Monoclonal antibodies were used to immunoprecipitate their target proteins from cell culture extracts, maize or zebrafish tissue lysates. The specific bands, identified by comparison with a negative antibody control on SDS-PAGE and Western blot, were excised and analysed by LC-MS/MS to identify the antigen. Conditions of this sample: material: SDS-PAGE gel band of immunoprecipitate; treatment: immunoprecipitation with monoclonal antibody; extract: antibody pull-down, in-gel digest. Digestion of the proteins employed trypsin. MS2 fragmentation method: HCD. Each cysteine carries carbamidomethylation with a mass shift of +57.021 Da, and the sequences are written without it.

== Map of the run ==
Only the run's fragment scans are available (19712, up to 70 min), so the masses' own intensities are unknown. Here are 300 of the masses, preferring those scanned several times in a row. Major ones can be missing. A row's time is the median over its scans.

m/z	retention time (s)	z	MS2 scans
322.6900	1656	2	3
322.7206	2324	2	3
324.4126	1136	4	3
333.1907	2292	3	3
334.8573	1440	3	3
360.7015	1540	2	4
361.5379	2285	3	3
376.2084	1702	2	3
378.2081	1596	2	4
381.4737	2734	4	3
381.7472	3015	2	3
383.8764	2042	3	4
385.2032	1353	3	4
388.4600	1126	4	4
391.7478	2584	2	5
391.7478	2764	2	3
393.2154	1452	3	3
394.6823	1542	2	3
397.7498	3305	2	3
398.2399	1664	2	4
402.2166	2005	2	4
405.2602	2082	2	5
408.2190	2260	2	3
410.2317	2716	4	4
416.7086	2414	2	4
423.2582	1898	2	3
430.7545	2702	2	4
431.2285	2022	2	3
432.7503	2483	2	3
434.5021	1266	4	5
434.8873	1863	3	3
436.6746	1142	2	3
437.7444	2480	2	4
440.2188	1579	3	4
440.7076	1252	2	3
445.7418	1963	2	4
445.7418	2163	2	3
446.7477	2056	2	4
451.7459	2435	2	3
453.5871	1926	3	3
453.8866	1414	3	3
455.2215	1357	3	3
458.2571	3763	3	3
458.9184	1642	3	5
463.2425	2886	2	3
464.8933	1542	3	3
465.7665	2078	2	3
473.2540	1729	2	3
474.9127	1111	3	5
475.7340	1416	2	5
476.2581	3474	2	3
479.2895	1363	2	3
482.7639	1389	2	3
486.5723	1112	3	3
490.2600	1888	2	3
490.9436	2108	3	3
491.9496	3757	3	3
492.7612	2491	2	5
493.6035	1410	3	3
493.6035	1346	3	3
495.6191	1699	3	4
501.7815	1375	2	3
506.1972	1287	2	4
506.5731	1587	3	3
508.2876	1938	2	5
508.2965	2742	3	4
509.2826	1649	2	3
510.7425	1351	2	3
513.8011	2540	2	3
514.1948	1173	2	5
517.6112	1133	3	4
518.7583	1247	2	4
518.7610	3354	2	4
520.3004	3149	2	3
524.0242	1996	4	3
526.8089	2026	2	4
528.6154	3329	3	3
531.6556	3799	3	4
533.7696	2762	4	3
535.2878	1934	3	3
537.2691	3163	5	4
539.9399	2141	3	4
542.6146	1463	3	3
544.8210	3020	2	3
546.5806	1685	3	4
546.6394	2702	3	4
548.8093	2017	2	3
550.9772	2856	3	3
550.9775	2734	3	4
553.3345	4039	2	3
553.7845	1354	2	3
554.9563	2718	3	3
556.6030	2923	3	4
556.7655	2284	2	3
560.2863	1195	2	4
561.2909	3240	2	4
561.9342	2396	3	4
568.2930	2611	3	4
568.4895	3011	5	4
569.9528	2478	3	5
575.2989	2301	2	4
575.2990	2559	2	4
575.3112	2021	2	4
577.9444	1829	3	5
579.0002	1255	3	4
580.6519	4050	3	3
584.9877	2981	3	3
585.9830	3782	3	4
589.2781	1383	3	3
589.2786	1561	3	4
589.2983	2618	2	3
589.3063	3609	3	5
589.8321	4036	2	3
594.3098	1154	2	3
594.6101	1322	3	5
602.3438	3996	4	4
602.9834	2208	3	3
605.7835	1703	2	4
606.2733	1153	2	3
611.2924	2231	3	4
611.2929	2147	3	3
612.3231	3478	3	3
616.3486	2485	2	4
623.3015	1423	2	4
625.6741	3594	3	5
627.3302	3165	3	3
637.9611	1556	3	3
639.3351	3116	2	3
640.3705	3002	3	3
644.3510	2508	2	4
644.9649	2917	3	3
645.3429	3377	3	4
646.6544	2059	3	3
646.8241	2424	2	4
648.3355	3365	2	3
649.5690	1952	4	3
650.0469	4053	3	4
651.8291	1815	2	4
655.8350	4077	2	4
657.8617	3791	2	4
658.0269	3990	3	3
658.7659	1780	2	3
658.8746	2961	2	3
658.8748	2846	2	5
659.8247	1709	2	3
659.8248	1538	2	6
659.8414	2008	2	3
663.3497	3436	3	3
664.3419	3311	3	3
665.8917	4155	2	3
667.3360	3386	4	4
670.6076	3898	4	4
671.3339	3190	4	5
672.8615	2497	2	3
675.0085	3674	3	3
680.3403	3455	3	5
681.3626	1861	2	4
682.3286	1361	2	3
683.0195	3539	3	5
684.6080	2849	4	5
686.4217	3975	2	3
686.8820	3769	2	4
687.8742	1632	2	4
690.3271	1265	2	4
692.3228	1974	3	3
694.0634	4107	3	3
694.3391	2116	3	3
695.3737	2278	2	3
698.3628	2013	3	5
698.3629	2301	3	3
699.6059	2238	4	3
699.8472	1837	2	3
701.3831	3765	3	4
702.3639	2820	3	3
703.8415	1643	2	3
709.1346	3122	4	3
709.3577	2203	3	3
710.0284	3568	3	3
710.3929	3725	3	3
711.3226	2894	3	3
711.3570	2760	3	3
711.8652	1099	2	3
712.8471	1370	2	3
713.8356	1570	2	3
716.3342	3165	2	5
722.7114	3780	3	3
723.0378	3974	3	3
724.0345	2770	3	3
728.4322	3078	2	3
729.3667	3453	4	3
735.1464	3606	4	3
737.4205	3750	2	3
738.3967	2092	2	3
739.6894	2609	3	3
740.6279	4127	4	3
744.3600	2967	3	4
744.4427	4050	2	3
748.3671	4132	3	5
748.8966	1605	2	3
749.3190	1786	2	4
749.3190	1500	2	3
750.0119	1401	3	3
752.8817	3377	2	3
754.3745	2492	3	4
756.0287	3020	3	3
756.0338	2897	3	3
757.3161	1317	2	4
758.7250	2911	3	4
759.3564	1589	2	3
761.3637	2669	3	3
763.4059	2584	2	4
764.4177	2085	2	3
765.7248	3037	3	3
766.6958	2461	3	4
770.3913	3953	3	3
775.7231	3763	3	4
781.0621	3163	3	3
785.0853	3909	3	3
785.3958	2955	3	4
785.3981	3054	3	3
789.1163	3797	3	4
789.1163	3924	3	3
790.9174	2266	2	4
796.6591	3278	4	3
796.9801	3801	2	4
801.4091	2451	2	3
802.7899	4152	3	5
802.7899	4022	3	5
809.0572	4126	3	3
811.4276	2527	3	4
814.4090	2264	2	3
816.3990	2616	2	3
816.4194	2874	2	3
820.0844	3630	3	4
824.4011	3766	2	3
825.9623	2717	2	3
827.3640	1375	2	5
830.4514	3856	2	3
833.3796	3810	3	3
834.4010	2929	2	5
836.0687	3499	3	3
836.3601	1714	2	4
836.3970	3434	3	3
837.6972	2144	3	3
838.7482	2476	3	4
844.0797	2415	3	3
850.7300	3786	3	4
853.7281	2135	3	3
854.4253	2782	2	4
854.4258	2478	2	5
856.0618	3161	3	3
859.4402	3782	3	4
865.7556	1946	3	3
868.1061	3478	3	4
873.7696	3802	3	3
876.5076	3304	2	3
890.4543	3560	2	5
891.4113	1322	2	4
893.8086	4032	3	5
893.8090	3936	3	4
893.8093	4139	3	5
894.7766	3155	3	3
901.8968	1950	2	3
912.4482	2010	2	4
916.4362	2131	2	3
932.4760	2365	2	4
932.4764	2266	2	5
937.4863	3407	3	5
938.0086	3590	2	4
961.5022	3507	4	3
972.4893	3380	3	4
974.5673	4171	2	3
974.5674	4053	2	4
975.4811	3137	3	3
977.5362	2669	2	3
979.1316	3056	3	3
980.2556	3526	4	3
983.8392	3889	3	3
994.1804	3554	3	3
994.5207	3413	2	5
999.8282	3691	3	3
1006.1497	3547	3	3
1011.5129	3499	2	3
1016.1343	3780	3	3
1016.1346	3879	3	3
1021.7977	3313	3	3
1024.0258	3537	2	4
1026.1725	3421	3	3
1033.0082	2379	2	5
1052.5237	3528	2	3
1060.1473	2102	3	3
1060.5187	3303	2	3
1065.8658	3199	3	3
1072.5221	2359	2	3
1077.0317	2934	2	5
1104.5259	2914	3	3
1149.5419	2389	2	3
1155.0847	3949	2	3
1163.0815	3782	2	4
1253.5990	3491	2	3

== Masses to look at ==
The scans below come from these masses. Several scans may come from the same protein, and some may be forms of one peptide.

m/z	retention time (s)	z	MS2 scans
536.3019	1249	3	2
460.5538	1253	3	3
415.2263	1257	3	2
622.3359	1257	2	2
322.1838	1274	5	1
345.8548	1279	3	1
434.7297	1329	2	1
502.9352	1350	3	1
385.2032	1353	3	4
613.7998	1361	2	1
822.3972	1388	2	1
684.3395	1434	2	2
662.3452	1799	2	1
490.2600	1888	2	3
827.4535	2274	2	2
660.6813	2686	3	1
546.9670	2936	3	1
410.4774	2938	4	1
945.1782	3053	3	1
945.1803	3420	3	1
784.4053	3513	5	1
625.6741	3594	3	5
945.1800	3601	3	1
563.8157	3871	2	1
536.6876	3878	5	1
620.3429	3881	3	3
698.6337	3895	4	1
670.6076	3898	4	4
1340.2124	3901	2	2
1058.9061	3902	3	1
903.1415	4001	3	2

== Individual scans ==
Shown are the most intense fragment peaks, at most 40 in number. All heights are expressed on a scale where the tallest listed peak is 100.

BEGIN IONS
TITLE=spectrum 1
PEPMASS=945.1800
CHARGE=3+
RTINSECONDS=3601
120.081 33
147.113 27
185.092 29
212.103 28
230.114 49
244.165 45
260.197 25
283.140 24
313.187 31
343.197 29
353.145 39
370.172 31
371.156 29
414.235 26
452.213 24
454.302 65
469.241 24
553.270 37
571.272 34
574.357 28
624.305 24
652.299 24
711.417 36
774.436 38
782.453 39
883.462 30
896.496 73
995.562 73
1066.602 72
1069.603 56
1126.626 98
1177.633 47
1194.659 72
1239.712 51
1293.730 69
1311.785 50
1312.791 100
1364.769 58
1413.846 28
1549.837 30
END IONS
What it could be:
1) QTASVTLQAIAAQNAAVQAVNAHSNILK selected as M+1 (confidence 65%)
2) QTASVTLQ(deam)AIAAQNAAVQAVNAHSNILK (confidence 10%)
3) QTASVTLQAIAAQN(deam)AAVQAVNAHSNILK (confidence 5%)
4) QTASVTLQAIAAQ(deam)NAAVQAVNAHSNILK (confidence 5%)
Protein: MICOS complex subunit MIC60 (IMMT, Q16891, Homo sapiens)
Fragment assignments (first sequence):
147.113  y1
212.103  b2-H2O
230.114  b2
244.165  y4^2
260.197  y2
283.140  b3-H2O
313.187  internal LQA
343.197  internal TLQ
370.172  b4-H2O
371.156  b4-NH3
414.235  internal TLQA
469.241  b5-H2O
571.272  b6-NH3
574.357  y5
711.417  y6
782.453  y7
896.496  y8
995.562  y9
1066.602  y10
1177.633  y11-NH3
1194.659  y11
1293.730  y12
1364.769  y13
1549.837  y15

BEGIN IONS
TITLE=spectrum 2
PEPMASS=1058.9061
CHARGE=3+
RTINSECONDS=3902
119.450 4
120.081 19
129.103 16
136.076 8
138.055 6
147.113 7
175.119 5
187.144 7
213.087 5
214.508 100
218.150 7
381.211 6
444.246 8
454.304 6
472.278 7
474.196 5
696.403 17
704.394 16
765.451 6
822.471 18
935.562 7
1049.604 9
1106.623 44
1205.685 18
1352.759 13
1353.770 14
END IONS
What it could be:
1) YSTSGSSGLTTGKIAGAGLLFVGGGIGGTILYAK (confidence 90%)
Protein: MICOS complex subunit MIC60 (IMMT, Q16891, Homo sapiens)
Fragment assignments:
120.081  imm(F)
129.103  y1-H2O
136.076  imm(Y)
147.113  y1
218.150  y2
381.211  y3
765.451  y7
822.471  y8
935.562  y9
1049.604  y11
1106.623  y12
1205.685  y13
1352.759  y14
1353.770  y14 isotope

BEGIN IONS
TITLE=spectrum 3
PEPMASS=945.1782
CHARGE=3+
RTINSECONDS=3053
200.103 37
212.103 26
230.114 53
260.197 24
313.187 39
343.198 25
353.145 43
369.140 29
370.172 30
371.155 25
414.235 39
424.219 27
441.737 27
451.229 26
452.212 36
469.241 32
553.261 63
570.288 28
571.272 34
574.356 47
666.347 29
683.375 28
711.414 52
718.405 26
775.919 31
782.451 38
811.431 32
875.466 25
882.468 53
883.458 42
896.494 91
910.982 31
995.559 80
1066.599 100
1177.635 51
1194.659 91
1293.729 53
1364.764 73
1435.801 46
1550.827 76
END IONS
What it could be:
1) QTASVTLQAIAAQN(deam)AAVQAVNAHSNILK (confidence 99%)
Protein: MICOS complex subunit MIC60 (IMMT, Q16891, Homo sapiens)
Fragment assignments:
200.103  internal QA
212.103  b2-H2O
230.114  b2
260.197  y2
313.187  internal LQA
343.198  internal TLQ
370.172  b4-H2O
371.155  b4-NH3
414.235  internal TLQA
469.241  b5-H2O
570.288  b6-H2O
571.272  b6-NH3
574.356  y5
683.375  b7-H2O
711.414  y6
718.405  y14^2
775.919  y15^2
782.451  y7
811.431  b8-H2O
875.466  y17^2
882.468  b9-H2O
883.458  b9-NH3
896.494  y8
910.982  y18^2
995.559  y9
1066.599  y10
1177.635  y11-NH3
1194.659  y11
1293.729  y12
1364.764  y13
1435.801  y14
1550.827  y15

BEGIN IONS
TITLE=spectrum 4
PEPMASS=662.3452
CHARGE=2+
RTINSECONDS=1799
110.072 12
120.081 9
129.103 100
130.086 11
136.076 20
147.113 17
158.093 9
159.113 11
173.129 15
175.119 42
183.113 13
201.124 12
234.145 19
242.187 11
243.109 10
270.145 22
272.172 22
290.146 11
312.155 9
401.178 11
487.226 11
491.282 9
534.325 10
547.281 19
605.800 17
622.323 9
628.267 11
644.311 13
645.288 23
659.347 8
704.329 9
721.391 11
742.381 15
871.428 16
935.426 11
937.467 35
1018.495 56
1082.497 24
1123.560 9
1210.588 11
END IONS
What it could be:
1) ISSVSEVMKESK (confidence 99%)
Protein: MICOS complex subunit MIC60 (IMMT, Q16891, Homo sapiens)
Fragment assignments:
129.103  y1-H2O
130.086  y1-NH3
147.113  y1
173.129  a2
183.113  b2-H2O
201.124  b2
234.145  y2
270.145  b3-H2O
491.282  y4
605.800  y11^2
622.323  y5
721.391  y6
937.467  y8
1123.560  y10
1210.588  y11

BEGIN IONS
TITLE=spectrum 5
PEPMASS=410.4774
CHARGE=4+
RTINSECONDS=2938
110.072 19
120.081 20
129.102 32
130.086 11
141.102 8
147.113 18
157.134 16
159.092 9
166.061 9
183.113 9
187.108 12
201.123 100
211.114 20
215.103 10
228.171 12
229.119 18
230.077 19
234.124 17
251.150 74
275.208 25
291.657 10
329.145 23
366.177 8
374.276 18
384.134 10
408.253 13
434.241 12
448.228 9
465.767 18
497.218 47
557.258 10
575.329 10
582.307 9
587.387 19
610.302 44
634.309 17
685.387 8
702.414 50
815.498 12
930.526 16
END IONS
What it could be:
1) LHN(deam)MIVDLDNVVKK (confidence 99%)
Protein: MICOS complex subunit MIC60 (IMMT, Q16891, Homo sapiens)
Fragment assignments:
110.072  imm(H)
129.102  y1-H2O
130.086  y1-NH3
147.113  y1
187.108  internal VD-CO
201.123  internal DL-CO
215.103  internal VD
228.171  internal VK
229.119  internal DL
230.077  internal DN
251.150  b2
275.208  y2
329.145  internal DNV
366.177  b3
374.276  y3
384.134  internal HN(deam)M
408.253  y7^2
465.767  y8^2
497.218  b4
582.307  a5
587.387  y5
610.302  b5
685.387  y6-NH3
702.414  y6
815.498  y7
930.526  y8

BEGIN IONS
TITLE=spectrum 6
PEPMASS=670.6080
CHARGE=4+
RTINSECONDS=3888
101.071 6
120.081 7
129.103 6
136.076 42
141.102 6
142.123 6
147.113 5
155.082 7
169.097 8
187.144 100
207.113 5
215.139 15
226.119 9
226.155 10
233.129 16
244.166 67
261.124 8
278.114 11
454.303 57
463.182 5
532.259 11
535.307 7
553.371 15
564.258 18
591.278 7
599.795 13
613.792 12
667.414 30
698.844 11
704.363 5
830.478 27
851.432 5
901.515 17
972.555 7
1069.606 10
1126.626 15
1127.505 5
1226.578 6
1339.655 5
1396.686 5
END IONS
What it could be:
1) TIPYSDKLFEM(ox)VLGPAAYNVPLPK (confidence 90%)
Protein: MICOS complex subunit MIC60 (IMMT, Q16891, Homo sapiens)
Fragment assignments:
120.081  imm(F)
129.103  y1-H2O
136.076  imm(Y)
141.102  internal PA-CO
147.113  y1
155.082  internal GP
169.097  internal PA
187.144  a2
215.139  b2
226.119  internal GPA
226.155  y2-H2O
233.129  internal PY-CO
244.166  y2
261.124  internal PY
278.114  internal YN
454.303  y4
463.182  internal PYSD
535.307  y10^2
553.371  y5
591.278  internal PYSDK
667.414  y6
704.363  internal PYSDKL
830.478  y7
901.515  y8
972.555  y9
1069.606  y10
1126.626  y11

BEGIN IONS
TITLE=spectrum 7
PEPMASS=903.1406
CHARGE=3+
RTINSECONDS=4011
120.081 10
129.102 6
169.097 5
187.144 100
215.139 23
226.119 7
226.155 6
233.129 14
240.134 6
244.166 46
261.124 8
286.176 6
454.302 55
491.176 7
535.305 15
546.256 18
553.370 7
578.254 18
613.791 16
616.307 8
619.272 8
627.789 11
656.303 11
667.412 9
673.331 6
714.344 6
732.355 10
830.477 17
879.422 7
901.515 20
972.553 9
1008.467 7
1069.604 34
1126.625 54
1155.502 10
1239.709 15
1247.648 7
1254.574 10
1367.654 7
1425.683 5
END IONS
What it could be:
1) TIPYS(fo)DKLFEM(ox)VLGPAAYNVPLPK (confidence 25%)
2) TIPYSDK(fo)LFEM(ox)VLGPAAYNVPLPK (confidence 10%)
The fragments leave the site open.
Protein: MICOS complex subunit MIC60 (IMMT, Q16891, Homo sapiens), if the peptide is right
Fragment assignments (first sequence):
120.081  imm(F)
129.102  y1-H2O
169.097  internal PA
187.144  a2
215.139  b2
226.119  internal GPA
226.155  y2-H2O
233.129  internal PY-CO
240.134  internal PAA
244.166  y2
261.124  internal PY
454.302  y4
491.176  internal PYS(fo)D
535.305  y10^2
553.370  y5
616.307  internal PAAYNV
619.272  internal PYS(fo)DK
667.412  y6
732.355  internal PYS(fo)DKL
830.477  y7
901.515  y8
972.553  y9
1069.604  y10
1126.625  y11
1239.709  y12

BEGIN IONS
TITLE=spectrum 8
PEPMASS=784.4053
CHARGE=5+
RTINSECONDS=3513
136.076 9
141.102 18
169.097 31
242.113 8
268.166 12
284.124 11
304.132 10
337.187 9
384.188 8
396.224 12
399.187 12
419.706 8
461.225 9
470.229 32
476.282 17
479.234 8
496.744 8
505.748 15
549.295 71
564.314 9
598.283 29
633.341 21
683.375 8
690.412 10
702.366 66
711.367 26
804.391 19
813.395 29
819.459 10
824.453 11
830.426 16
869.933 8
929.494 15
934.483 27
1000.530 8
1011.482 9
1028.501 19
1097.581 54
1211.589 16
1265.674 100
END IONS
What it could be:
1) QKGDTPASATAPTEAAQIISAAGDTLSVPAPAVQPEESLK (confidence 90%)
Protein: MICOS complex subunit MIC60 (IMMT, Q16891, Homo sapiens)
Fragment assignments:
141.102  internal PA-CO
169.097  internal PA
268.166  internal VPA
337.187  internal PAPA
384.188  b8-H2O^2
396.224  internal PAVQ
399.187  internal APTE
419.706  b9-H2O^2
470.229  b10-H2O^2
479.234  b10^2
505.748  b11-H2O^2
549.295  y10^2
564.314  internal PAPAVQ
598.283  internal PTEAAQ
633.341  y12^2
702.366  y6
804.391  b17-H2O^2
813.395  b17^2
824.453  y16-H2O^2
830.426  y7
869.933  b18^2
929.494  y8
1000.530  y9
1011.482  b11-NH3
1028.501  b11
1097.581  y10
1265.674  y12

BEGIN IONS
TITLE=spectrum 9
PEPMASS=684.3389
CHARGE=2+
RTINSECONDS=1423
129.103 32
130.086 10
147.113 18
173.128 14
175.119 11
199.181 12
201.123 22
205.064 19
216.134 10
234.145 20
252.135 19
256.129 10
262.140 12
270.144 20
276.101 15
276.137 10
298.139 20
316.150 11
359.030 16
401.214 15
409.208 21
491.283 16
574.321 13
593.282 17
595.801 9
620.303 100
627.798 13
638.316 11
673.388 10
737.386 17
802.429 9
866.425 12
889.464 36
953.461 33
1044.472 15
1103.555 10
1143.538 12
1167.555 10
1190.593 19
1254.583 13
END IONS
Compared with scan 4, this peptide measures about 43.99 Da heavier. Recurring here: that scan's b2, y1, y2 and y4. Moved by the same mass, divided by the ion's charge: that scan's y10 to 1167.555, y11 to 1254.583, y11^2 to 627.798.
What it could be:
1) ISS(fo)VSEVM(ox)KESK (confidence 90%)
Protein: MICOS complex subunit MIC60 (IMMT, Q16891, Homo sapiens)
Fragment assignments:
129.103  y1-H2O
130.086  y1-NH3
147.113  y1
173.128  a2
201.123  b2
216.134  y2-H2O
234.145  y2
276.137  internal M(ox)K
298.139  b3-H2O
316.150  b3
491.283  y4
574.321  y5-CH4SO
595.801  y11-CH4SO^2
620.303  y5-H2O
627.798  y11^2
638.316  y5
673.388  y6-CH4SO
737.386  y6
802.429  y7-CH4SO
866.425  y7
889.464  y8-CH4SO
953.461  y8
1103.555  y10-CH4SO
1167.555  y10
1190.593  y11-CH4SO
1254.583  y11

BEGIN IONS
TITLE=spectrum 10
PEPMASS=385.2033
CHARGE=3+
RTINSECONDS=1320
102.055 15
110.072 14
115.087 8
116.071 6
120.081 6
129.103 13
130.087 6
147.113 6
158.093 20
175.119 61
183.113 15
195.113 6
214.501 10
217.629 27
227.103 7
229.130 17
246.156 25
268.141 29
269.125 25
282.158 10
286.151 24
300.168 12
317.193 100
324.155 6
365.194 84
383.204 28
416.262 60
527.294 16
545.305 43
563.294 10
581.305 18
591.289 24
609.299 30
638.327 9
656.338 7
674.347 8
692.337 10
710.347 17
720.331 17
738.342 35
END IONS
What it could be:
1) ERPPEEVAAR (confidence 99%)
Protein: MICOS complex subunit MIC60 (IMMT, Q16891, Homo sapiens)
Fragment assignments:
102.055  a1
158.093  y1-NH3
175.119  y1
195.113  internal PP
227.103  internal PE
229.130  y2-NH3
246.156  y2
268.141  b2-H2O
269.125  b2-NH3
286.151  b2
300.168  y3-NH3
317.193  y3
324.155  internal PPE
365.194  b3-H2O
383.204  b3
416.262  y4
527.294  y5-H2O
545.305  y5
581.305  a5
591.289  b5-H2O
609.299  b5
656.338  y6-H2O
674.347  y6
710.347  a6
720.331  b6-H2O
738.342  b6

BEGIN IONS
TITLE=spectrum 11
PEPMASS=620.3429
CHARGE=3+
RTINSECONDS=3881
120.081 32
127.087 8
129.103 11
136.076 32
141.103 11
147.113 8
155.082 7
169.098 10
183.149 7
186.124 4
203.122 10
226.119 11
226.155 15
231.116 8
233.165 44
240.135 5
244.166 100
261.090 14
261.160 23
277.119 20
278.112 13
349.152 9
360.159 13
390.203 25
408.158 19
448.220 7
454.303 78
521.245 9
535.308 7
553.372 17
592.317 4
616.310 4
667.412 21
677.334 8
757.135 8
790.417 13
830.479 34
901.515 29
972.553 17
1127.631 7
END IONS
Compared with scan 6, this peptide measures about 820.40 Da lighter. Recurring here: that scan's y2, y4, y5, y6, y7, y8, y9 and y10^2.
What it could be:
1) LFEMVLGPAAYNVPLPK (confidence 98%)
Protein: MICOS complex subunit MIC60 (IMMT, Q16891, Homo sapiens)
Fragment assignments:
120.081  imm(F)
127.087  internal GP-CO
129.103  y1-H2O
136.076  imm(Y)
141.103  internal PA-CO
147.113  y1
155.082  internal GP
169.098  internal PA
203.122  internal MV-CO
226.119  internal GPA
226.155  y2-H2O
231.116  internal MV
233.165  a2
240.135  internal PAA
244.166  y2
261.090  internal EM
261.160  b2
277.119  internal FE
278.112  internal YN
349.152  internal AYN
360.159  internal EMV
390.203  b3
408.158  internal FEM
448.220  internal AYNV
454.303  y4
521.245  b4
535.308  y10^2
553.372  y5
616.310  internal PAAYNV
667.412  y6
790.417  b7
830.479  y7
901.515  y8
972.553  y9

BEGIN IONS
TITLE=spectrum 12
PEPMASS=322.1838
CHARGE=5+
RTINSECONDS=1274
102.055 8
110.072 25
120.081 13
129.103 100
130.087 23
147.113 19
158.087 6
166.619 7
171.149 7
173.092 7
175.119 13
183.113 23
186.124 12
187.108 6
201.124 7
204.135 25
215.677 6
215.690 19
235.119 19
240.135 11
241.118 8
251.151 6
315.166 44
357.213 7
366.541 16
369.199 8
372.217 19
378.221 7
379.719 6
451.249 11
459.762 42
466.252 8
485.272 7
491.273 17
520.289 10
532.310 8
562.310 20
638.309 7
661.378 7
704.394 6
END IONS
What it could be:
1) KEVAGAKPHITAAEGK (confidence 90%)
Protein: MICOS complex subunit MIC60 (IMMT, Q16891, Homo sapiens)
Fragment assignments:
102.055  imm(E)
110.072  imm(H)
129.103  y1-H2O
130.087  y1-NH3
147.113  y1
158.087  y3-H2O^2
186.124  y2-H2O
187.108  y2-NH3
204.135  y2
240.135  b2-H2O
241.118  b2-NH3
315.166  y3-H2O
357.213  b3
378.221  b11^3
451.249  b9-NH3^2
459.762  b9^2
485.272  b5
520.289  internal PHITA

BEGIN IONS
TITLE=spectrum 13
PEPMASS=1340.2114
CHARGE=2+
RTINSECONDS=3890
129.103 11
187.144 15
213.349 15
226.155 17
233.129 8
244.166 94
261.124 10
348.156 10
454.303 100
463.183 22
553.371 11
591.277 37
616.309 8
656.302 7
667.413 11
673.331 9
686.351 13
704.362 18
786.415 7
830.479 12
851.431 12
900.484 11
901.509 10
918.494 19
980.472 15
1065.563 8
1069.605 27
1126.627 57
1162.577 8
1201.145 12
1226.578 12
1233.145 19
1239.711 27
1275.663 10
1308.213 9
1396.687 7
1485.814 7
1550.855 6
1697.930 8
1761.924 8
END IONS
The same neutral mass as scan 6, in a different charge state and at about the same time. Recurring here: that scan's y2, y4, y5, y6, y7, y8, y10 and y11.
What it could be:
1) TIPYSDKLFEM(ox)VLGPAAYNVPLPK (confidence 99%)
Protein: MICOS complex subunit MIC60 (IMMT, Q16891, Homo sapiens)
Fragment assignments:
129.103  y1-H2O
187.144  a2
226.155  y2-H2O
233.129  internal PY-CO
244.166  y2
261.124  internal PY
348.156  internal PYS
454.303  y4
463.183  internal PYSD
553.371  y5
591.277  internal PYSDK
616.309  internal PAAYNV
667.413  y6
704.362  internal PYSDKL
830.479  y7
900.484  b8-H2O
901.509  y8
918.494  b8
1065.563  b9
1069.605  y10
1126.627  y11
1201.145  y22-CH4SO^2
1233.145  y22^2
1239.711  y12
1308.213  prec-CH4SO^2
1485.814  y14
1550.855  y15-CH4SO
1697.930  y16-CH4SO
1761.924  y16

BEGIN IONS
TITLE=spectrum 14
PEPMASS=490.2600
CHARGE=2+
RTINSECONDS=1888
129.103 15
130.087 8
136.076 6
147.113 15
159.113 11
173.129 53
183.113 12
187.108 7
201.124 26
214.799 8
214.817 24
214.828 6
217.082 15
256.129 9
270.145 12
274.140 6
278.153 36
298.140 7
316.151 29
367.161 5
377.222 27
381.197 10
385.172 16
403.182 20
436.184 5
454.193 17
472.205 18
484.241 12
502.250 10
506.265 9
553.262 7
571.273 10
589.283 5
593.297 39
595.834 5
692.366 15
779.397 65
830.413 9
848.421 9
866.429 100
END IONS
Relative to scan 4, the neutral mass is about 344.17 Da lighter. The peaks in common include scan 4's b2 and y1. Moved by the same mass: scan 4's y5 to 278.153 (y2 here), y6 to 377.222 (y3 here), y8 to 593.297 (y5 here), y10 to 779.397 (y7 here), y11 to 866.429 (y8 here).
What it could be:
1) ISSVSEVMK (confidence 99%)
Protein: MICOS complex subunit MIC60 (IMMT, Q16891, Homo sapiens)
Fragment assignments:
129.103  y1-H2O
130.087  y1-NH3
147.113  y1
159.113  internal SV-CO
173.129  a2
183.113  b2-H2O
187.108  internal SV
201.124  b2
217.082  internal SE
256.129  internal SSV-H2O
270.145  b3-H2O
274.140  internal SSV
278.153  y2
298.140  internal VSE-H2O
316.151  internal VSE
377.222  y3
381.197  y7-H2O^2
403.182  internal SVSE
506.265  y4
593.297  y5
692.366  y6
779.397  y7
848.421  y8-H2O
866.429  y8

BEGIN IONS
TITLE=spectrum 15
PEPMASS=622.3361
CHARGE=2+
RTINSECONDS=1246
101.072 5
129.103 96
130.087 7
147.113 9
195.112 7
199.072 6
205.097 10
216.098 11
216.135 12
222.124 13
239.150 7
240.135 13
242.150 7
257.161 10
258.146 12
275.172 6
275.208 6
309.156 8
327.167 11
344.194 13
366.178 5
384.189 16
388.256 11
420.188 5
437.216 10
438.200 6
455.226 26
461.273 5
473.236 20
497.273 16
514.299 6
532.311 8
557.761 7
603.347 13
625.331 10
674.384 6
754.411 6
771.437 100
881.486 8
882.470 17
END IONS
What it could be:
1) ESKQPASQLQK (confidence 99%)
Protein: MICOS complex subunit MIC60 (IMMT, Q16891, Homo sapiens)
Fragment assignments:
101.072  imm(Q)
129.103  y1-H2O
130.087  y1-NH3
147.113  y1
199.072  b2-H2O
216.098  internal SQ
216.135  internal SK
242.150  internal QL
257.161  y2-H2O
258.146  y2-NH3
275.172  y2
327.167  b3-H2O
344.194  internal SKQ
384.189  internal QPAS
388.256  y3
455.226  b4-H2O
473.236  b4
497.273  internal PASQL
514.299  y9^2
603.347  y5
625.331  internal PASQLQ
674.384  y6
754.411  y7-NH3
771.437  y7
881.486  y8-H2O
882.470  y8-NH3

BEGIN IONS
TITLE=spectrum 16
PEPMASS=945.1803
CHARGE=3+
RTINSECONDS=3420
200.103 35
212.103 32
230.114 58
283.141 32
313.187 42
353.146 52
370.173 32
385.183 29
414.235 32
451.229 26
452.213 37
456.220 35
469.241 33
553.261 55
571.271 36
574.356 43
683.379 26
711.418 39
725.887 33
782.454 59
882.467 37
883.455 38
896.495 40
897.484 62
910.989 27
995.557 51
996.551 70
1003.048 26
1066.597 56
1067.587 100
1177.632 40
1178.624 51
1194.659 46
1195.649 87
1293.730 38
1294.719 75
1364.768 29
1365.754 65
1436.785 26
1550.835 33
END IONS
The same precursor as scan 3, but 6 min later. A modification may sit on another residue here, which would move the fragments between the two sites. Shared peaks include scan 3's b2, y5, y6, y7, y15 and y18^2.
What it could be:
1) QTASVTLQAIAAQNAAVQAVN(deam)AHSNILK (confidence 98%)
Protein: MICOS complex subunit MIC60 (IMMT, Q16891, Homo sapiens)
Fragment assignments:
200.103  internal QA
212.103  b2-H2O
230.114  b2
283.141  b3-H2O
313.187  internal LQA
370.173  b4-H2O
385.183  internal AAQN
414.235  internal TLQA
469.241  b5-H2O
571.271  b6-NH3
574.356  y5
683.379  y13^2
711.418  y6
782.454  y7
882.467  b9-H2O
883.455  b9-NH3
897.484  y8
910.989  y18^2
995.557  b10-H2O
996.551  y9
1003.048  y20^2
1066.597  b11-H2O
1067.587  y10
1177.632  y11-H2O
1178.624  y11-NH3
1195.649  y11
1294.719  y12
1365.754  y13
1436.785  y14
1550.835  y15

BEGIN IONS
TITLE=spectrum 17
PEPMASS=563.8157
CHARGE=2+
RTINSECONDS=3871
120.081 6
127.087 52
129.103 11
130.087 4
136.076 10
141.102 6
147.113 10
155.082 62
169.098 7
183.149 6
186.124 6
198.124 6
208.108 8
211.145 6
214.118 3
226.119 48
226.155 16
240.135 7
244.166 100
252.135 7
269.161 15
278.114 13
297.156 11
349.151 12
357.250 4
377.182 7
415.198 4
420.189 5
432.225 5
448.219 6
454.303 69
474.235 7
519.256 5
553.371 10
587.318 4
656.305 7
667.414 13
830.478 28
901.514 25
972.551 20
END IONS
Compared with scan 11, this peptide measures about 732.39 Da lighter. The peaks in common include that scan's y1, y2, y4, y5, y6, y7, y8 and y9.
What it could be:
1) GPAAYNVPLPK (confidence 99%)
Protein: MICOS complex subunit MIC60 (IMMT, Q16891, Homo sapiens)
Fragment assignments:
127.087  a2
129.103  y1-H2O
130.087  y1-NH3
136.076  imm(Y)
141.102  internal PA-CO
147.113  y1
155.082  b2
169.098  internal PA
183.149  internal PL-CO
186.124  internal NV-CO
198.124  a3
208.108  b3-H2O
211.145  internal PL
214.118  internal NV
226.119  b3
226.155  y2-H2O
240.135  internal PAA
244.166  y2
269.161  a4
278.114  internal YN
297.156  b4
349.151  internal AYN
357.250  y3
377.182  internal YNV
420.189  internal AAYN
448.219  internal AYNV
454.303  y4
474.235  internal YNVP
553.371  y5
656.305  b7-NH3
667.414  y6
830.478  y7
901.514  y8
972.551  y9

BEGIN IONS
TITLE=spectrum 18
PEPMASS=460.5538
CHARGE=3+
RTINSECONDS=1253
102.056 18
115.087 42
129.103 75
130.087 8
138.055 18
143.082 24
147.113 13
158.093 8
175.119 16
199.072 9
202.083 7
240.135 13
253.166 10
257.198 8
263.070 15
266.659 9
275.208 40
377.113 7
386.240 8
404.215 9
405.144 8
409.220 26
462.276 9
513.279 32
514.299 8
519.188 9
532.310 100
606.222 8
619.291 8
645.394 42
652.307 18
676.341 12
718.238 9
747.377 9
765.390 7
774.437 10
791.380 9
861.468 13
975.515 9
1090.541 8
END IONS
What it could be:
1) AAM(ox)DNSEIAGEKK (confidence 99%)
Protein: MICOS complex subunit MIC60 (IMMT, Q16891, Homo sapiens)
Fragment assignments:
102.056  imm(E)
115.087  a2
129.103  y1-H2O
130.087  y1-NH3
143.082  b2
147.113  y1
202.083  internal NS
257.198  y2-H2O
263.070  internal M(ox)D
266.659  y5^2
275.208  y2
377.113  internal M(ox)DN
386.240  y3-H2O
405.144  b4
514.299  y5-H2O
519.188  b5
532.310  y5
606.222  b6
619.291  y11^2
645.394  y6
718.238  b7-NH3
774.437  y7
861.468  y8
975.515  y9
1090.541  y10

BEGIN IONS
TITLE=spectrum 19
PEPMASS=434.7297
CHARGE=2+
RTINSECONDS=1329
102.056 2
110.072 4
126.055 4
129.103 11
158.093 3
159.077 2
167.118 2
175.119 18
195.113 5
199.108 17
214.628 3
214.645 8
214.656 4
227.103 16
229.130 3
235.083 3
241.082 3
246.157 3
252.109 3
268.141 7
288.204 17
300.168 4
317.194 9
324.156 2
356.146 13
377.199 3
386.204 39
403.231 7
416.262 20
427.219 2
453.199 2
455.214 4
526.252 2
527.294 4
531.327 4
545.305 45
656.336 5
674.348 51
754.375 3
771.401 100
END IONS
Relative to scan 10, the neutral mass is about 285.14 Da lighter. Shared peaks include that scan's y1, y2, y3, y4, y5 and y6. Moved by the same mass: that scan's b5 to 324.156 (b3 here), b6 to 453.199 (b4 here).
What it could be:
1) PPEEVAAR (confidence 99%)
Protein: MICOS complex subunit MIC60 (IMMT, Q16891, Homo sapiens)
Fragment assignments:
102.056  imm(E)
158.093  y1-NH3
167.118  a2
175.119  y1
195.113  b2
199.108  internal PE-CO
227.103  internal PE
229.130  y2-NH3
246.157  y2
300.168  y3-NH3
317.194  y3
324.156  b3
356.146  internal PEE
377.199  y7-H2O^2
386.204  y7^2
416.262  y4
453.199  b4
455.214  internal PEEV
526.252  internal PEEVA
527.294  y5-H2O
545.305  y5
656.336  y6-H2O
674.348  y6
754.375  y7-NH3
771.401  y7

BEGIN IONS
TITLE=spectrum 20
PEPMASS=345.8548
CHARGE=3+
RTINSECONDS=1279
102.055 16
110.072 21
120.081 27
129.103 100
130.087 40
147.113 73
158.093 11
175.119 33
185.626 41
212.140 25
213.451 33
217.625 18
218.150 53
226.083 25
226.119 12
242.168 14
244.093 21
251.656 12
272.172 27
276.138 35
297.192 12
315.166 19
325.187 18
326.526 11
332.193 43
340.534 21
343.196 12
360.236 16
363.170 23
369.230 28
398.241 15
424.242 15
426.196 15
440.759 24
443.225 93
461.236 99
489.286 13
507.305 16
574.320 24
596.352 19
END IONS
What it could be:
1) M(ox)KSVIENAK (confidence 99%)
Protein: MICOS complex subunit MIC60 (IMMT, Q16891, Homo sapiens)
Fragment assignments:
102.055  imm(E)
129.103  y1-H2O
130.087  y1-NH3
147.113  y1
212.140  b2-CH4SO
218.150  y2
226.083  internal EN-H2O
244.093  internal EN
276.138  b2
315.166  y3-NH3
332.193  y3
363.170  b3
398.241  b4-CH4SO
443.225  y4-H2O
461.236  y4
574.320  y5

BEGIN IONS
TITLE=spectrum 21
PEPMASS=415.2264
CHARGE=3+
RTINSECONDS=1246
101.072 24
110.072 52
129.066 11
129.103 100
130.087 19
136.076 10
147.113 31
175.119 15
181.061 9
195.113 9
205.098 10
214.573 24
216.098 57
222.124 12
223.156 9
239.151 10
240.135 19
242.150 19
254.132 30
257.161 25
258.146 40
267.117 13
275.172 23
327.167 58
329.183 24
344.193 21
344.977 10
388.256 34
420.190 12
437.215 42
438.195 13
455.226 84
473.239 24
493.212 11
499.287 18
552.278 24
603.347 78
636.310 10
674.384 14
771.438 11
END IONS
The same neutral mass as scan 15, at another charge and at about the same time. Shared peaks include that scan's b4, y1, y2, y3, y5, y6 and y7.
What it could be:
1) ESKQPASQLQK (confidence 99%)
Protein: MICOS complex subunit MIC60 (IMMT, Q16891, Homo sapiens)
Fragment assignments:
101.072  imm(Q)
129.103  y1-H2O
130.087  y1-NH3
147.113  y1
216.098  internal SQ
242.150  internal QL
257.161  y2-H2O
258.146  y2-NH3
275.172  y2
327.167  b3-H2O
329.183  y6-NH3^2
344.193  internal SKQ
388.256  y3
455.226  b4-H2O
473.239  b4
499.287  y4-NH3
552.278  b5-H2O
603.347  y5
674.384  y6
771.438  y7

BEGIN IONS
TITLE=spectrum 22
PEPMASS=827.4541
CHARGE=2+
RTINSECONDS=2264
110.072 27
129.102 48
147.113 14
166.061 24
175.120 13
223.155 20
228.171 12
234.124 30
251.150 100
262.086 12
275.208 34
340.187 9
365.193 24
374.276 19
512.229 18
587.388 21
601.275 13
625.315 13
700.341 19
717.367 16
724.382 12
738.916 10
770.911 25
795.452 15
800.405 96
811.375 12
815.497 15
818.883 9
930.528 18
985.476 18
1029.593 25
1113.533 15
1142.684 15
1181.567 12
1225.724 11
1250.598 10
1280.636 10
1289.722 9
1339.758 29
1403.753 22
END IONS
Against scan 5, the neutral mass is about 15.01 Da heavier. The peaks in common include scan 5's b2, y1, y2, y3, y5, y7 and y8. Moved by the same mass: that scan's b4 to 512.229, b5 to 625.315.
What it could be:
1) LHNM(ox)IVDLDNVVKK (confidence 99%)
Protein: MICOS complex subunit MIC60 (IMMT, Q16891, Homo sapiens)
Fragment assignments:
110.072  imm(H)
129.102  y1-H2O
147.113  y1
223.155  a2
228.171  internal VK
251.150  b2
262.086  internal NM(ox)
275.208  y2
365.193  b3
374.276  y3
512.229  b4
587.388  y5
625.315  b5
724.382  b6
738.916  y13-CH4SO^2
770.911  y13^2
795.452  prec-CH4SO^2
815.497  y7
930.528  y8
1029.593  y9
1142.684  y10
1181.567  b10
1225.724  y11-CH4SO
1280.636  b11
1289.722  y11
1339.758  y12-CH4SO
1403.753  y12

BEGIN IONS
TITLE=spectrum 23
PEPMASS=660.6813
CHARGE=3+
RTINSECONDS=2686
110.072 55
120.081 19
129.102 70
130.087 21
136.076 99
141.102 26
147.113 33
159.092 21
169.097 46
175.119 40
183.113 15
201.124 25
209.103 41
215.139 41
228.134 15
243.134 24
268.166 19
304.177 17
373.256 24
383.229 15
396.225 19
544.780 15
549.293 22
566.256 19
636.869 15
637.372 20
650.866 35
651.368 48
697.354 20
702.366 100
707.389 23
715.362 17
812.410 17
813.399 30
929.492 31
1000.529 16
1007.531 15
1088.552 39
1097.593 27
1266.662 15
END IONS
Relative to scan 8, the neutral mass is about 1937.97 Da lighter. The peaks in common include scan 8's y6, y8, y9, y10 and y10^2.
What it could be:
1) AAGDTLSVPAPAVQPEESLK (confidence 90%)
Protein: MICOS complex subunit MIC60 (IMMT, Q16891, Homo sapiens)
Fragment assignments:
129.102  y1-H2O
130.087  y1-NH3
147.113  y1
268.166  internal VPA
396.225  internal PAVQ
549.293  y10^2
697.354  b8-H2O
702.366  y6
715.362  b8
812.410  b9
813.399  y7-NH3
929.492  y8
1000.529  y9
1097.593  y10

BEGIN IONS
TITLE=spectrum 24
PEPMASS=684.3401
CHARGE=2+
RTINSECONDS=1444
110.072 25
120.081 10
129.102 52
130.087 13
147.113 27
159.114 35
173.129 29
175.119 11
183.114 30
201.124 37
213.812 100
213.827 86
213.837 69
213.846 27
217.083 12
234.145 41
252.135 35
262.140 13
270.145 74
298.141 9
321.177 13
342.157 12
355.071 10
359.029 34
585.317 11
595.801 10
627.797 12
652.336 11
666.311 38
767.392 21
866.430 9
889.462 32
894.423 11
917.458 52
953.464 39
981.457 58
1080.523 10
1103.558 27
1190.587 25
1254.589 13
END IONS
The same precursor as scan 9 and at about the same time. A modification may sit on another residue here, which would move the fragments between the two sites. Shared peaks include scan 9's b2, y1, y11 and y11^2.
What it could be:
1) ISSVSEVM(ox)KES(fo)K (confidence 70%)
2) ISSVSEVM(ox)K(fo)ESK (confidence 10%)
3) ISSVS(fo)EVM(ox)KESK (confidence 5%)
The fragments leave the site open.
Protein: MICOS complex subunit MIC60 (IMMT, Q16891, Homo sapiens)
Fragment assignments (first sequence):
129.102  y1-H2O
130.087  y1-NH3
147.113  y1
173.129  a2
183.114  b2-H2O
201.124  b2
262.140  y2
270.145  b3-H2O
595.801  y11-CH4SO^2
627.797  y11^2
652.336  prec-CH4SO^2
666.311  y5
894.423  y7
917.458  y8-CH4SO
981.457  y8
1080.523  y9
1103.558  y10-CH4SO
1190.587  y11-CH4SO
1254.589  y11

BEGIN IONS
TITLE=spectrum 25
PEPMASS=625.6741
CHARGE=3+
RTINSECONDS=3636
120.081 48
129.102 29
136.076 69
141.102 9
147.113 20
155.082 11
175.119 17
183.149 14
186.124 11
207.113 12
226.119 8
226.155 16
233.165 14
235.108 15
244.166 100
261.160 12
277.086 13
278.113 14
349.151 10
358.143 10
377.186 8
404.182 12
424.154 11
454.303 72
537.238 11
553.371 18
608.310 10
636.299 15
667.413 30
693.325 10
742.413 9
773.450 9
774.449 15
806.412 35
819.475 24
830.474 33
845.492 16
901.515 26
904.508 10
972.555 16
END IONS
Relative to scan 11, this peptide measures about 15.99 Da heavier. Recurring here: scan 11's y1, y2, y4, y5, y6, y7, y8 and y9. Shifted by that mass: that scan's b4 to 537.238, b7 to 806.412.
What it could be:
1) LFEM(ox)VLGPAAYNVPLPK (confidence 99%)
Protein: MICOS complex subunit MIC60 (IMMT, Q16891, Homo sapiens)
Fragment assignments:
120.081  imm(F)
129.102  y1-H2O
136.076  imm(Y)
147.113  y1
155.082  internal GP
207.113  internal AY-CO
226.119  internal GPA
226.155  y2-H2O
233.165  a2
235.108  internal AY
244.166  y2
261.160  b2
277.086  internal EM(ox)
278.113  internal YN
349.151  internal AYN
424.154  internal FEM(ox)
454.303  y4
537.238  b4
553.371  y5
667.413  y6
742.413  b7-CH4SO
806.412  b7
830.474  y7
901.515  y8
972.555  y9

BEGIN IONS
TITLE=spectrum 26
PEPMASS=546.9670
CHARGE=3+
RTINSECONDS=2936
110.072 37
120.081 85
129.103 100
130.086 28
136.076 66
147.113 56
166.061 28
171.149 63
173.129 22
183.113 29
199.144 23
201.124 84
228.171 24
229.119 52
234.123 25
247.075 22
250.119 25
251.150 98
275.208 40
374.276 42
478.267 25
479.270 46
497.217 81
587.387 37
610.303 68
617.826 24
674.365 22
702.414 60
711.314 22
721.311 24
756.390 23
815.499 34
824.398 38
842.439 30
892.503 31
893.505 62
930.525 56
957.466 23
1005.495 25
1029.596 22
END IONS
The same neutral mass as scan 5, in a different charge state and at about the same time. Recurring here: that scan's b5, y1, y2, y3, y5, y6, y7 and y8.
What it could be:
1) LHN(deam)MIVDLDNVVKK (confidence 95%)
Protein: MICOS complex subunit MIC60 (IMMT, Q16891, Homo sapiens)
Fragment assignments:
110.072  imm(H)
129.103  y1-H2O
130.086  y1-NH3
147.113  y1
171.149  internal VV-CO
199.144  internal VV
201.124  internal DL-CO
228.171  internal VK
229.119  internal DL
247.075  internal N(deam)M
251.150  b2
275.208  y2
374.276  y3
497.217  b4
587.387  y5
610.303  b5
702.414  y6
815.499  y7
824.398  b7
930.525  y8
1029.596  y9

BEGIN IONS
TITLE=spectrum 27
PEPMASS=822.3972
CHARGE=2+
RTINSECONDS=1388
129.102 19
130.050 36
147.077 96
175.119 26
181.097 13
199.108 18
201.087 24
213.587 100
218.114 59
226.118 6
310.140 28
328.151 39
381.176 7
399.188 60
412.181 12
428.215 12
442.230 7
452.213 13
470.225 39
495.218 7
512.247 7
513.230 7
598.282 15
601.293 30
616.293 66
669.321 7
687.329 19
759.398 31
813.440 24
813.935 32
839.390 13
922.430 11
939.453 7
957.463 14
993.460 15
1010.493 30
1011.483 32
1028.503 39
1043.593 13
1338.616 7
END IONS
What it could be:
1) QKGDTPASATAPTEAAQ (confidence 90%)
Protein: MICOS complex subunit MIC60 (IMMT, Q16891, Homo sapiens)
Fragment assignments:
130.050  y1-NH3
147.077  y1
181.097  internal TP-H2O
199.108  internal TP
201.087  y2-NH3
218.114  y2
310.140  internal PTE-H2O
328.151  internal PTE
399.188  internal APTE
412.181  b4-NH3
428.215  internal PASAT
470.225  internal PTEAA
512.247  b5-H2O
513.230  b5-NH3
598.282  y6-H2O
616.293  y6
669.321  y7-H2O
687.329  y7
839.390  b9-NH3
939.453  b10-H2O
957.463  b10
1010.493  b11-H2O
1011.483  b11-NH3
1028.503  b11
1338.616  b14-NH3

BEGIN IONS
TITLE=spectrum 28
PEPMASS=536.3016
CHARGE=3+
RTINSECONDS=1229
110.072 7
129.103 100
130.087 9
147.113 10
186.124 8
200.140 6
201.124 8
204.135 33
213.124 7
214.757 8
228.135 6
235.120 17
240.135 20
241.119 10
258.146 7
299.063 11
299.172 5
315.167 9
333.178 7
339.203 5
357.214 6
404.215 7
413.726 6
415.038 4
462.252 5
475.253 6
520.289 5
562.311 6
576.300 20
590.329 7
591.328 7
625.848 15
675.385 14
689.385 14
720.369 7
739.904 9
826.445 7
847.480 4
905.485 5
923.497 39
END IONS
Same neutral mass as scan 12, at another charge. Shared peaks include scan 12's b3, y1 and y2.
What it could be:
1) KEVAGAKPHITAAEGK (confidence 99%)
Protein: MICOS complex subunit MIC60 (IMMT, Q16891, Homo sapiens)
Fragment assignments:
110.072  imm(H)
129.103  y1-H2O
130.087  y1-NH3
147.113  y1
186.124  y2-H2O
200.140  internal AK
204.135  y2
228.135  internal VAG
235.120  internal PH
240.135  b2-H2O
241.119  b2-NH3
258.146  b2
299.172  internal VAGA
315.167  y3-H2O
333.178  y3
339.203  b3-H2O
357.214  b3
404.215  y4
413.726  y8^2
462.252  y9^2
475.253  y5
520.289  internal PHITA
576.300  y6
590.329  y12^2
591.328  internal PHITAA
625.848  y13^2
675.385  y14^2
689.385  y7
739.904  y15^2
826.445  y8
905.485  y9-H2O
923.497  y9

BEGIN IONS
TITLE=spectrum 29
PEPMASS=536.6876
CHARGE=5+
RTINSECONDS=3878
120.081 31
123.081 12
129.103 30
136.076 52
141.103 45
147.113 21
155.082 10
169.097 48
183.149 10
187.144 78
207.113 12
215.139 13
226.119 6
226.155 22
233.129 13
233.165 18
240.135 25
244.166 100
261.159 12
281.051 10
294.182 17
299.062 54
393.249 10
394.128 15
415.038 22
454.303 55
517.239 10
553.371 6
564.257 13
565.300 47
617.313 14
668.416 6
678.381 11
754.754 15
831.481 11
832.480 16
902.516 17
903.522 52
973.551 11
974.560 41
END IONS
The same neutral mass as scan 6, in a different charge state and at about the same time. Recurring here: that scan's b2, y1, y2, y4 and y5.
What it could be:
1) TIPYSDKLFEM(ox)VLGPAAYNVPLPK (confidence 60%)
Protein: MICOS complex subunit MIC60 (IMMT, Q16891, Homo sapiens), if the peptide is right
Fragment assignments:
120.081  imm(F)
129.103  y1-H2O
136.076  imm(Y)
147.113  y1
187.144  a2
215.139  b2
226.119  internal GPA
226.155  y2-H2O
240.135  internal PAA
244.166  y2
294.182  b3-H2O
454.303  y4
517.239  internal PAAYN
553.371  y5

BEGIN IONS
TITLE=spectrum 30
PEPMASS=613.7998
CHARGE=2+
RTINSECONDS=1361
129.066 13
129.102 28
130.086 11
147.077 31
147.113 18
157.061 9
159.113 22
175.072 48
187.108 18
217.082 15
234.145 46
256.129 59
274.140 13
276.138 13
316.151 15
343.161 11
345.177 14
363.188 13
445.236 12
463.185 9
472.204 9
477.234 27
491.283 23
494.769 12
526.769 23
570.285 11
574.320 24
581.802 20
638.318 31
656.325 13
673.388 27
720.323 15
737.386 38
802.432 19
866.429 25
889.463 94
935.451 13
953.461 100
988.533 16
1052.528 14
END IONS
Against scan 4, the neutral mass is about 97.09 Da lighter. Recurring here: scan 4's y1, y2 and y4.
What it could be:
1) SSVSEVM(ox)KESK (confidence 99%)
Protein: MICOS complex subunit MIC60 (IMMT, Q16891, Homo sapiens)
Fragment assignments:
129.102  y1-H2O
130.086  y1-NH3
147.077  a2
147.113  y1
157.061  b2-H2O
159.113  internal SV-CO
175.072  b2
187.108  internal SV
217.082  internal SE
234.145  y2
256.129  b3-H2O
274.140  b3
276.138  internal M(ox)K
316.151  internal VSE
343.161  b4-H2O
345.177  y3-H2O
363.188  y3
445.236  y8-CH4SO^2
463.185  internal SEVM(ox)
472.204  b5-H2O
477.234  y8^2
491.283  y4
494.769  y9-CH4SO^2
526.769  y9^2
570.285  y10^2
574.320  y5-CH4SO
581.802  prec-CH4SO^2
638.318  y5
673.388  y6-CH4SO
737.386  y6
802.432  y7-CH4SO
866.429  y7
889.463  y8-CH4SO
935.451  y8-H2O
953.461  y8
988.533  y9-CH4SO
1052.528  y9

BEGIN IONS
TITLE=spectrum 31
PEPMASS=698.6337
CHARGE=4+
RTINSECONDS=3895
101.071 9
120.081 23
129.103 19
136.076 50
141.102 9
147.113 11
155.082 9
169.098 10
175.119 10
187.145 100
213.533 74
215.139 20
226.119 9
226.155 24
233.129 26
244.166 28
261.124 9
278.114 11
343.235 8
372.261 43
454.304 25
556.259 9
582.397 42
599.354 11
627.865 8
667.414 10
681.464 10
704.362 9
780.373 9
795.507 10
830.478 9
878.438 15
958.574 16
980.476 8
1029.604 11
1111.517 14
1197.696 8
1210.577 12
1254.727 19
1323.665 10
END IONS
What it could be:
1) TIPYSDKLFEMVLGPAAYNVPLPKK (confidence 90%)
Protein: MICOS complex subunit MIC60 (IMMT, Q16891, Homo sapiens)
Fragment assignments:
120.081  imm(F)
129.103  y1-H2O
136.076  imm(Y)
141.102  internal PA-CO
147.113  y1
155.082  internal GP
169.098  internal PA
187.145  a2
215.139  b2
226.119  internal GPA
226.155  internal PK
233.129  internal PY-CO
261.124  internal PY
278.114  internal YN
372.261  y3
582.397  y5
599.354  y11^2
627.865  y12^2
681.464  y6
704.362  internal PYSDKL
795.507  y7
958.574  y8
1029.604  y9
1197.696  y11
1254.727  y12

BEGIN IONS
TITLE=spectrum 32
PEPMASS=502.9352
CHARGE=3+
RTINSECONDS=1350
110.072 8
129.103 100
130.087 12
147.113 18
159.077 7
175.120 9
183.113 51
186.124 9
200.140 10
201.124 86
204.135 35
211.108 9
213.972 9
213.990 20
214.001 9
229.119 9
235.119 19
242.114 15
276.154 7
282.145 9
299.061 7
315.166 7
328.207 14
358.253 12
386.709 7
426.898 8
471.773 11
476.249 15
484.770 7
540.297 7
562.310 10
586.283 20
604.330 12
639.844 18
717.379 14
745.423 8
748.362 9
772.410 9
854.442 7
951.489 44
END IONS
What it could be:
1) EVAGAKPHIT(fo)AAEGK (confidence 85%)
Protein: MICOS complex subunit MIC60 (IMMT, Q16891, Homo sapiens)
Fragment assignments:
110.072  imm(H)
129.103  y1-H2O
130.087  y1-NH3
147.113  y1
186.124  y2-H2O
200.140  internal AK
201.124  a2
204.135  y2
211.108  b2-H2O
229.119  b2
235.119  internal PH
282.145  b3-H2O
315.166  y3-H2O
386.709  b8-H2O^2
426.898  y13^3
476.249  y9^2
540.297  y10^2
586.283  y6-H2O
604.330  y12^2
639.844  y13^2
717.379  y7
772.410  b8-H2O
854.442  y8
951.489  y9

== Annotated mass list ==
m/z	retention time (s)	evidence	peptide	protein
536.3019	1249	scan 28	KEVAGAKPHITAAEGK	IMMT
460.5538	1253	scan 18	AAM(ox)DNSEIAGEKK	IMMT
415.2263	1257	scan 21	ESKQPASQLQK	IMMT
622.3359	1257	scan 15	ESKQPASQLQK	IMMT
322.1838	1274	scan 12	KEVAGAKPHITAAEGK	IMMT
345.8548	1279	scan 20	M(ox)KSVIENAK	IMMT
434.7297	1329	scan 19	PPEEVAAR	IMMT
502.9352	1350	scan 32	EVAGAKPHIT(fo)AAEGK	IMMT
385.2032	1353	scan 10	ERPPEEVAAR	IMMT
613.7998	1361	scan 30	SSVSEVM(ox)KESK	IMMT
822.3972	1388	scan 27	QKGDTPASATAPTEAAQ	IMMT
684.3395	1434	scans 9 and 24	ISS(fo)VSEVM(ox)KESK	IMMT
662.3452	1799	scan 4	ISSVSEVMKESK	IMMT
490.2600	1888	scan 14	ISSVSEVMK	IMMT
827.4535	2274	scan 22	LHNM(ox)IVDLDNVVKK	IMMT
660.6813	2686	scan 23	AAGDTLSVPAPAVQPEESLK	IMMT
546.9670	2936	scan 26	LHN(deam)MIVDLDNVVKK	IMMT
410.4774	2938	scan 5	LHN(deam)MIVDLDNVVKK	IMMT
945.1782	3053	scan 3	QTASVTLQAIAAQN(deam)AAVQAVNAHSNILK	IMMT
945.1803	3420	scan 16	QTASVTLQAIAAQNAAVQAVN(deam)AHSNILK	IMMT
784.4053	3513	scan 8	QKGDTPASATAPTEAAQIISAAGDTLSVPAPAVQPEESLK	IMMT
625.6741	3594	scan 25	LFEM(ox)VLGPAAYNVPLPK	IMMT
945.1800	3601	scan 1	QTASVTLQAIAAQNAAVQAVNAHSNILK selected as M+1 (modification uncertain)	IMMT
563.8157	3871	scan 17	GPAAYNVPLPK	IMMT
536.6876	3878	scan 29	TIPYSDKLFEM(ox)VLGPAAYNVPLPK (uncertain)	IMMT, if the peptide is right
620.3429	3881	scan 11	LFEMVLGPAAYNVPLPK	IMMT
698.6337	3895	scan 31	TIPYSDKLFEMVLGPAAYNVPLPKK	IMMT
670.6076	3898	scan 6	TIPYSDKLFEM(ox)VLGPAAYNVPLPK	IMMT
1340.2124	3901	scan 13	TIPYSDKLFEM(ox)VLGPAAYNVPLPK	IMMT
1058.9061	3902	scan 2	YSTSGSSGLTTGKIAGAGLLFVGGGIGGTILYAK	IMMT
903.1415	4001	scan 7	TIPYS(fo)DKLFEM(ox)VLGPAAYNVPLPK (only a guess)	IMMT, if the peptide is right

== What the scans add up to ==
- Scans 1, 2, 3, 4, 5, 6, 8, 9, 10, 11, 12, 13, 14, 15, 16, 17, 18, 19, 20, 21, 22, 23, 24, 25, 26, 27, 28, 30, 31 and 32: 20 peptides of MICOS complex subunit MIC60 (IMMT, Q16891, Homo sapiens). These scans cover residues 33-66, 78-102, 111-170, 196-205, 230-270, 305-313 and 315-344 of its 758 residues. Scans 7 and 29 may belong here too.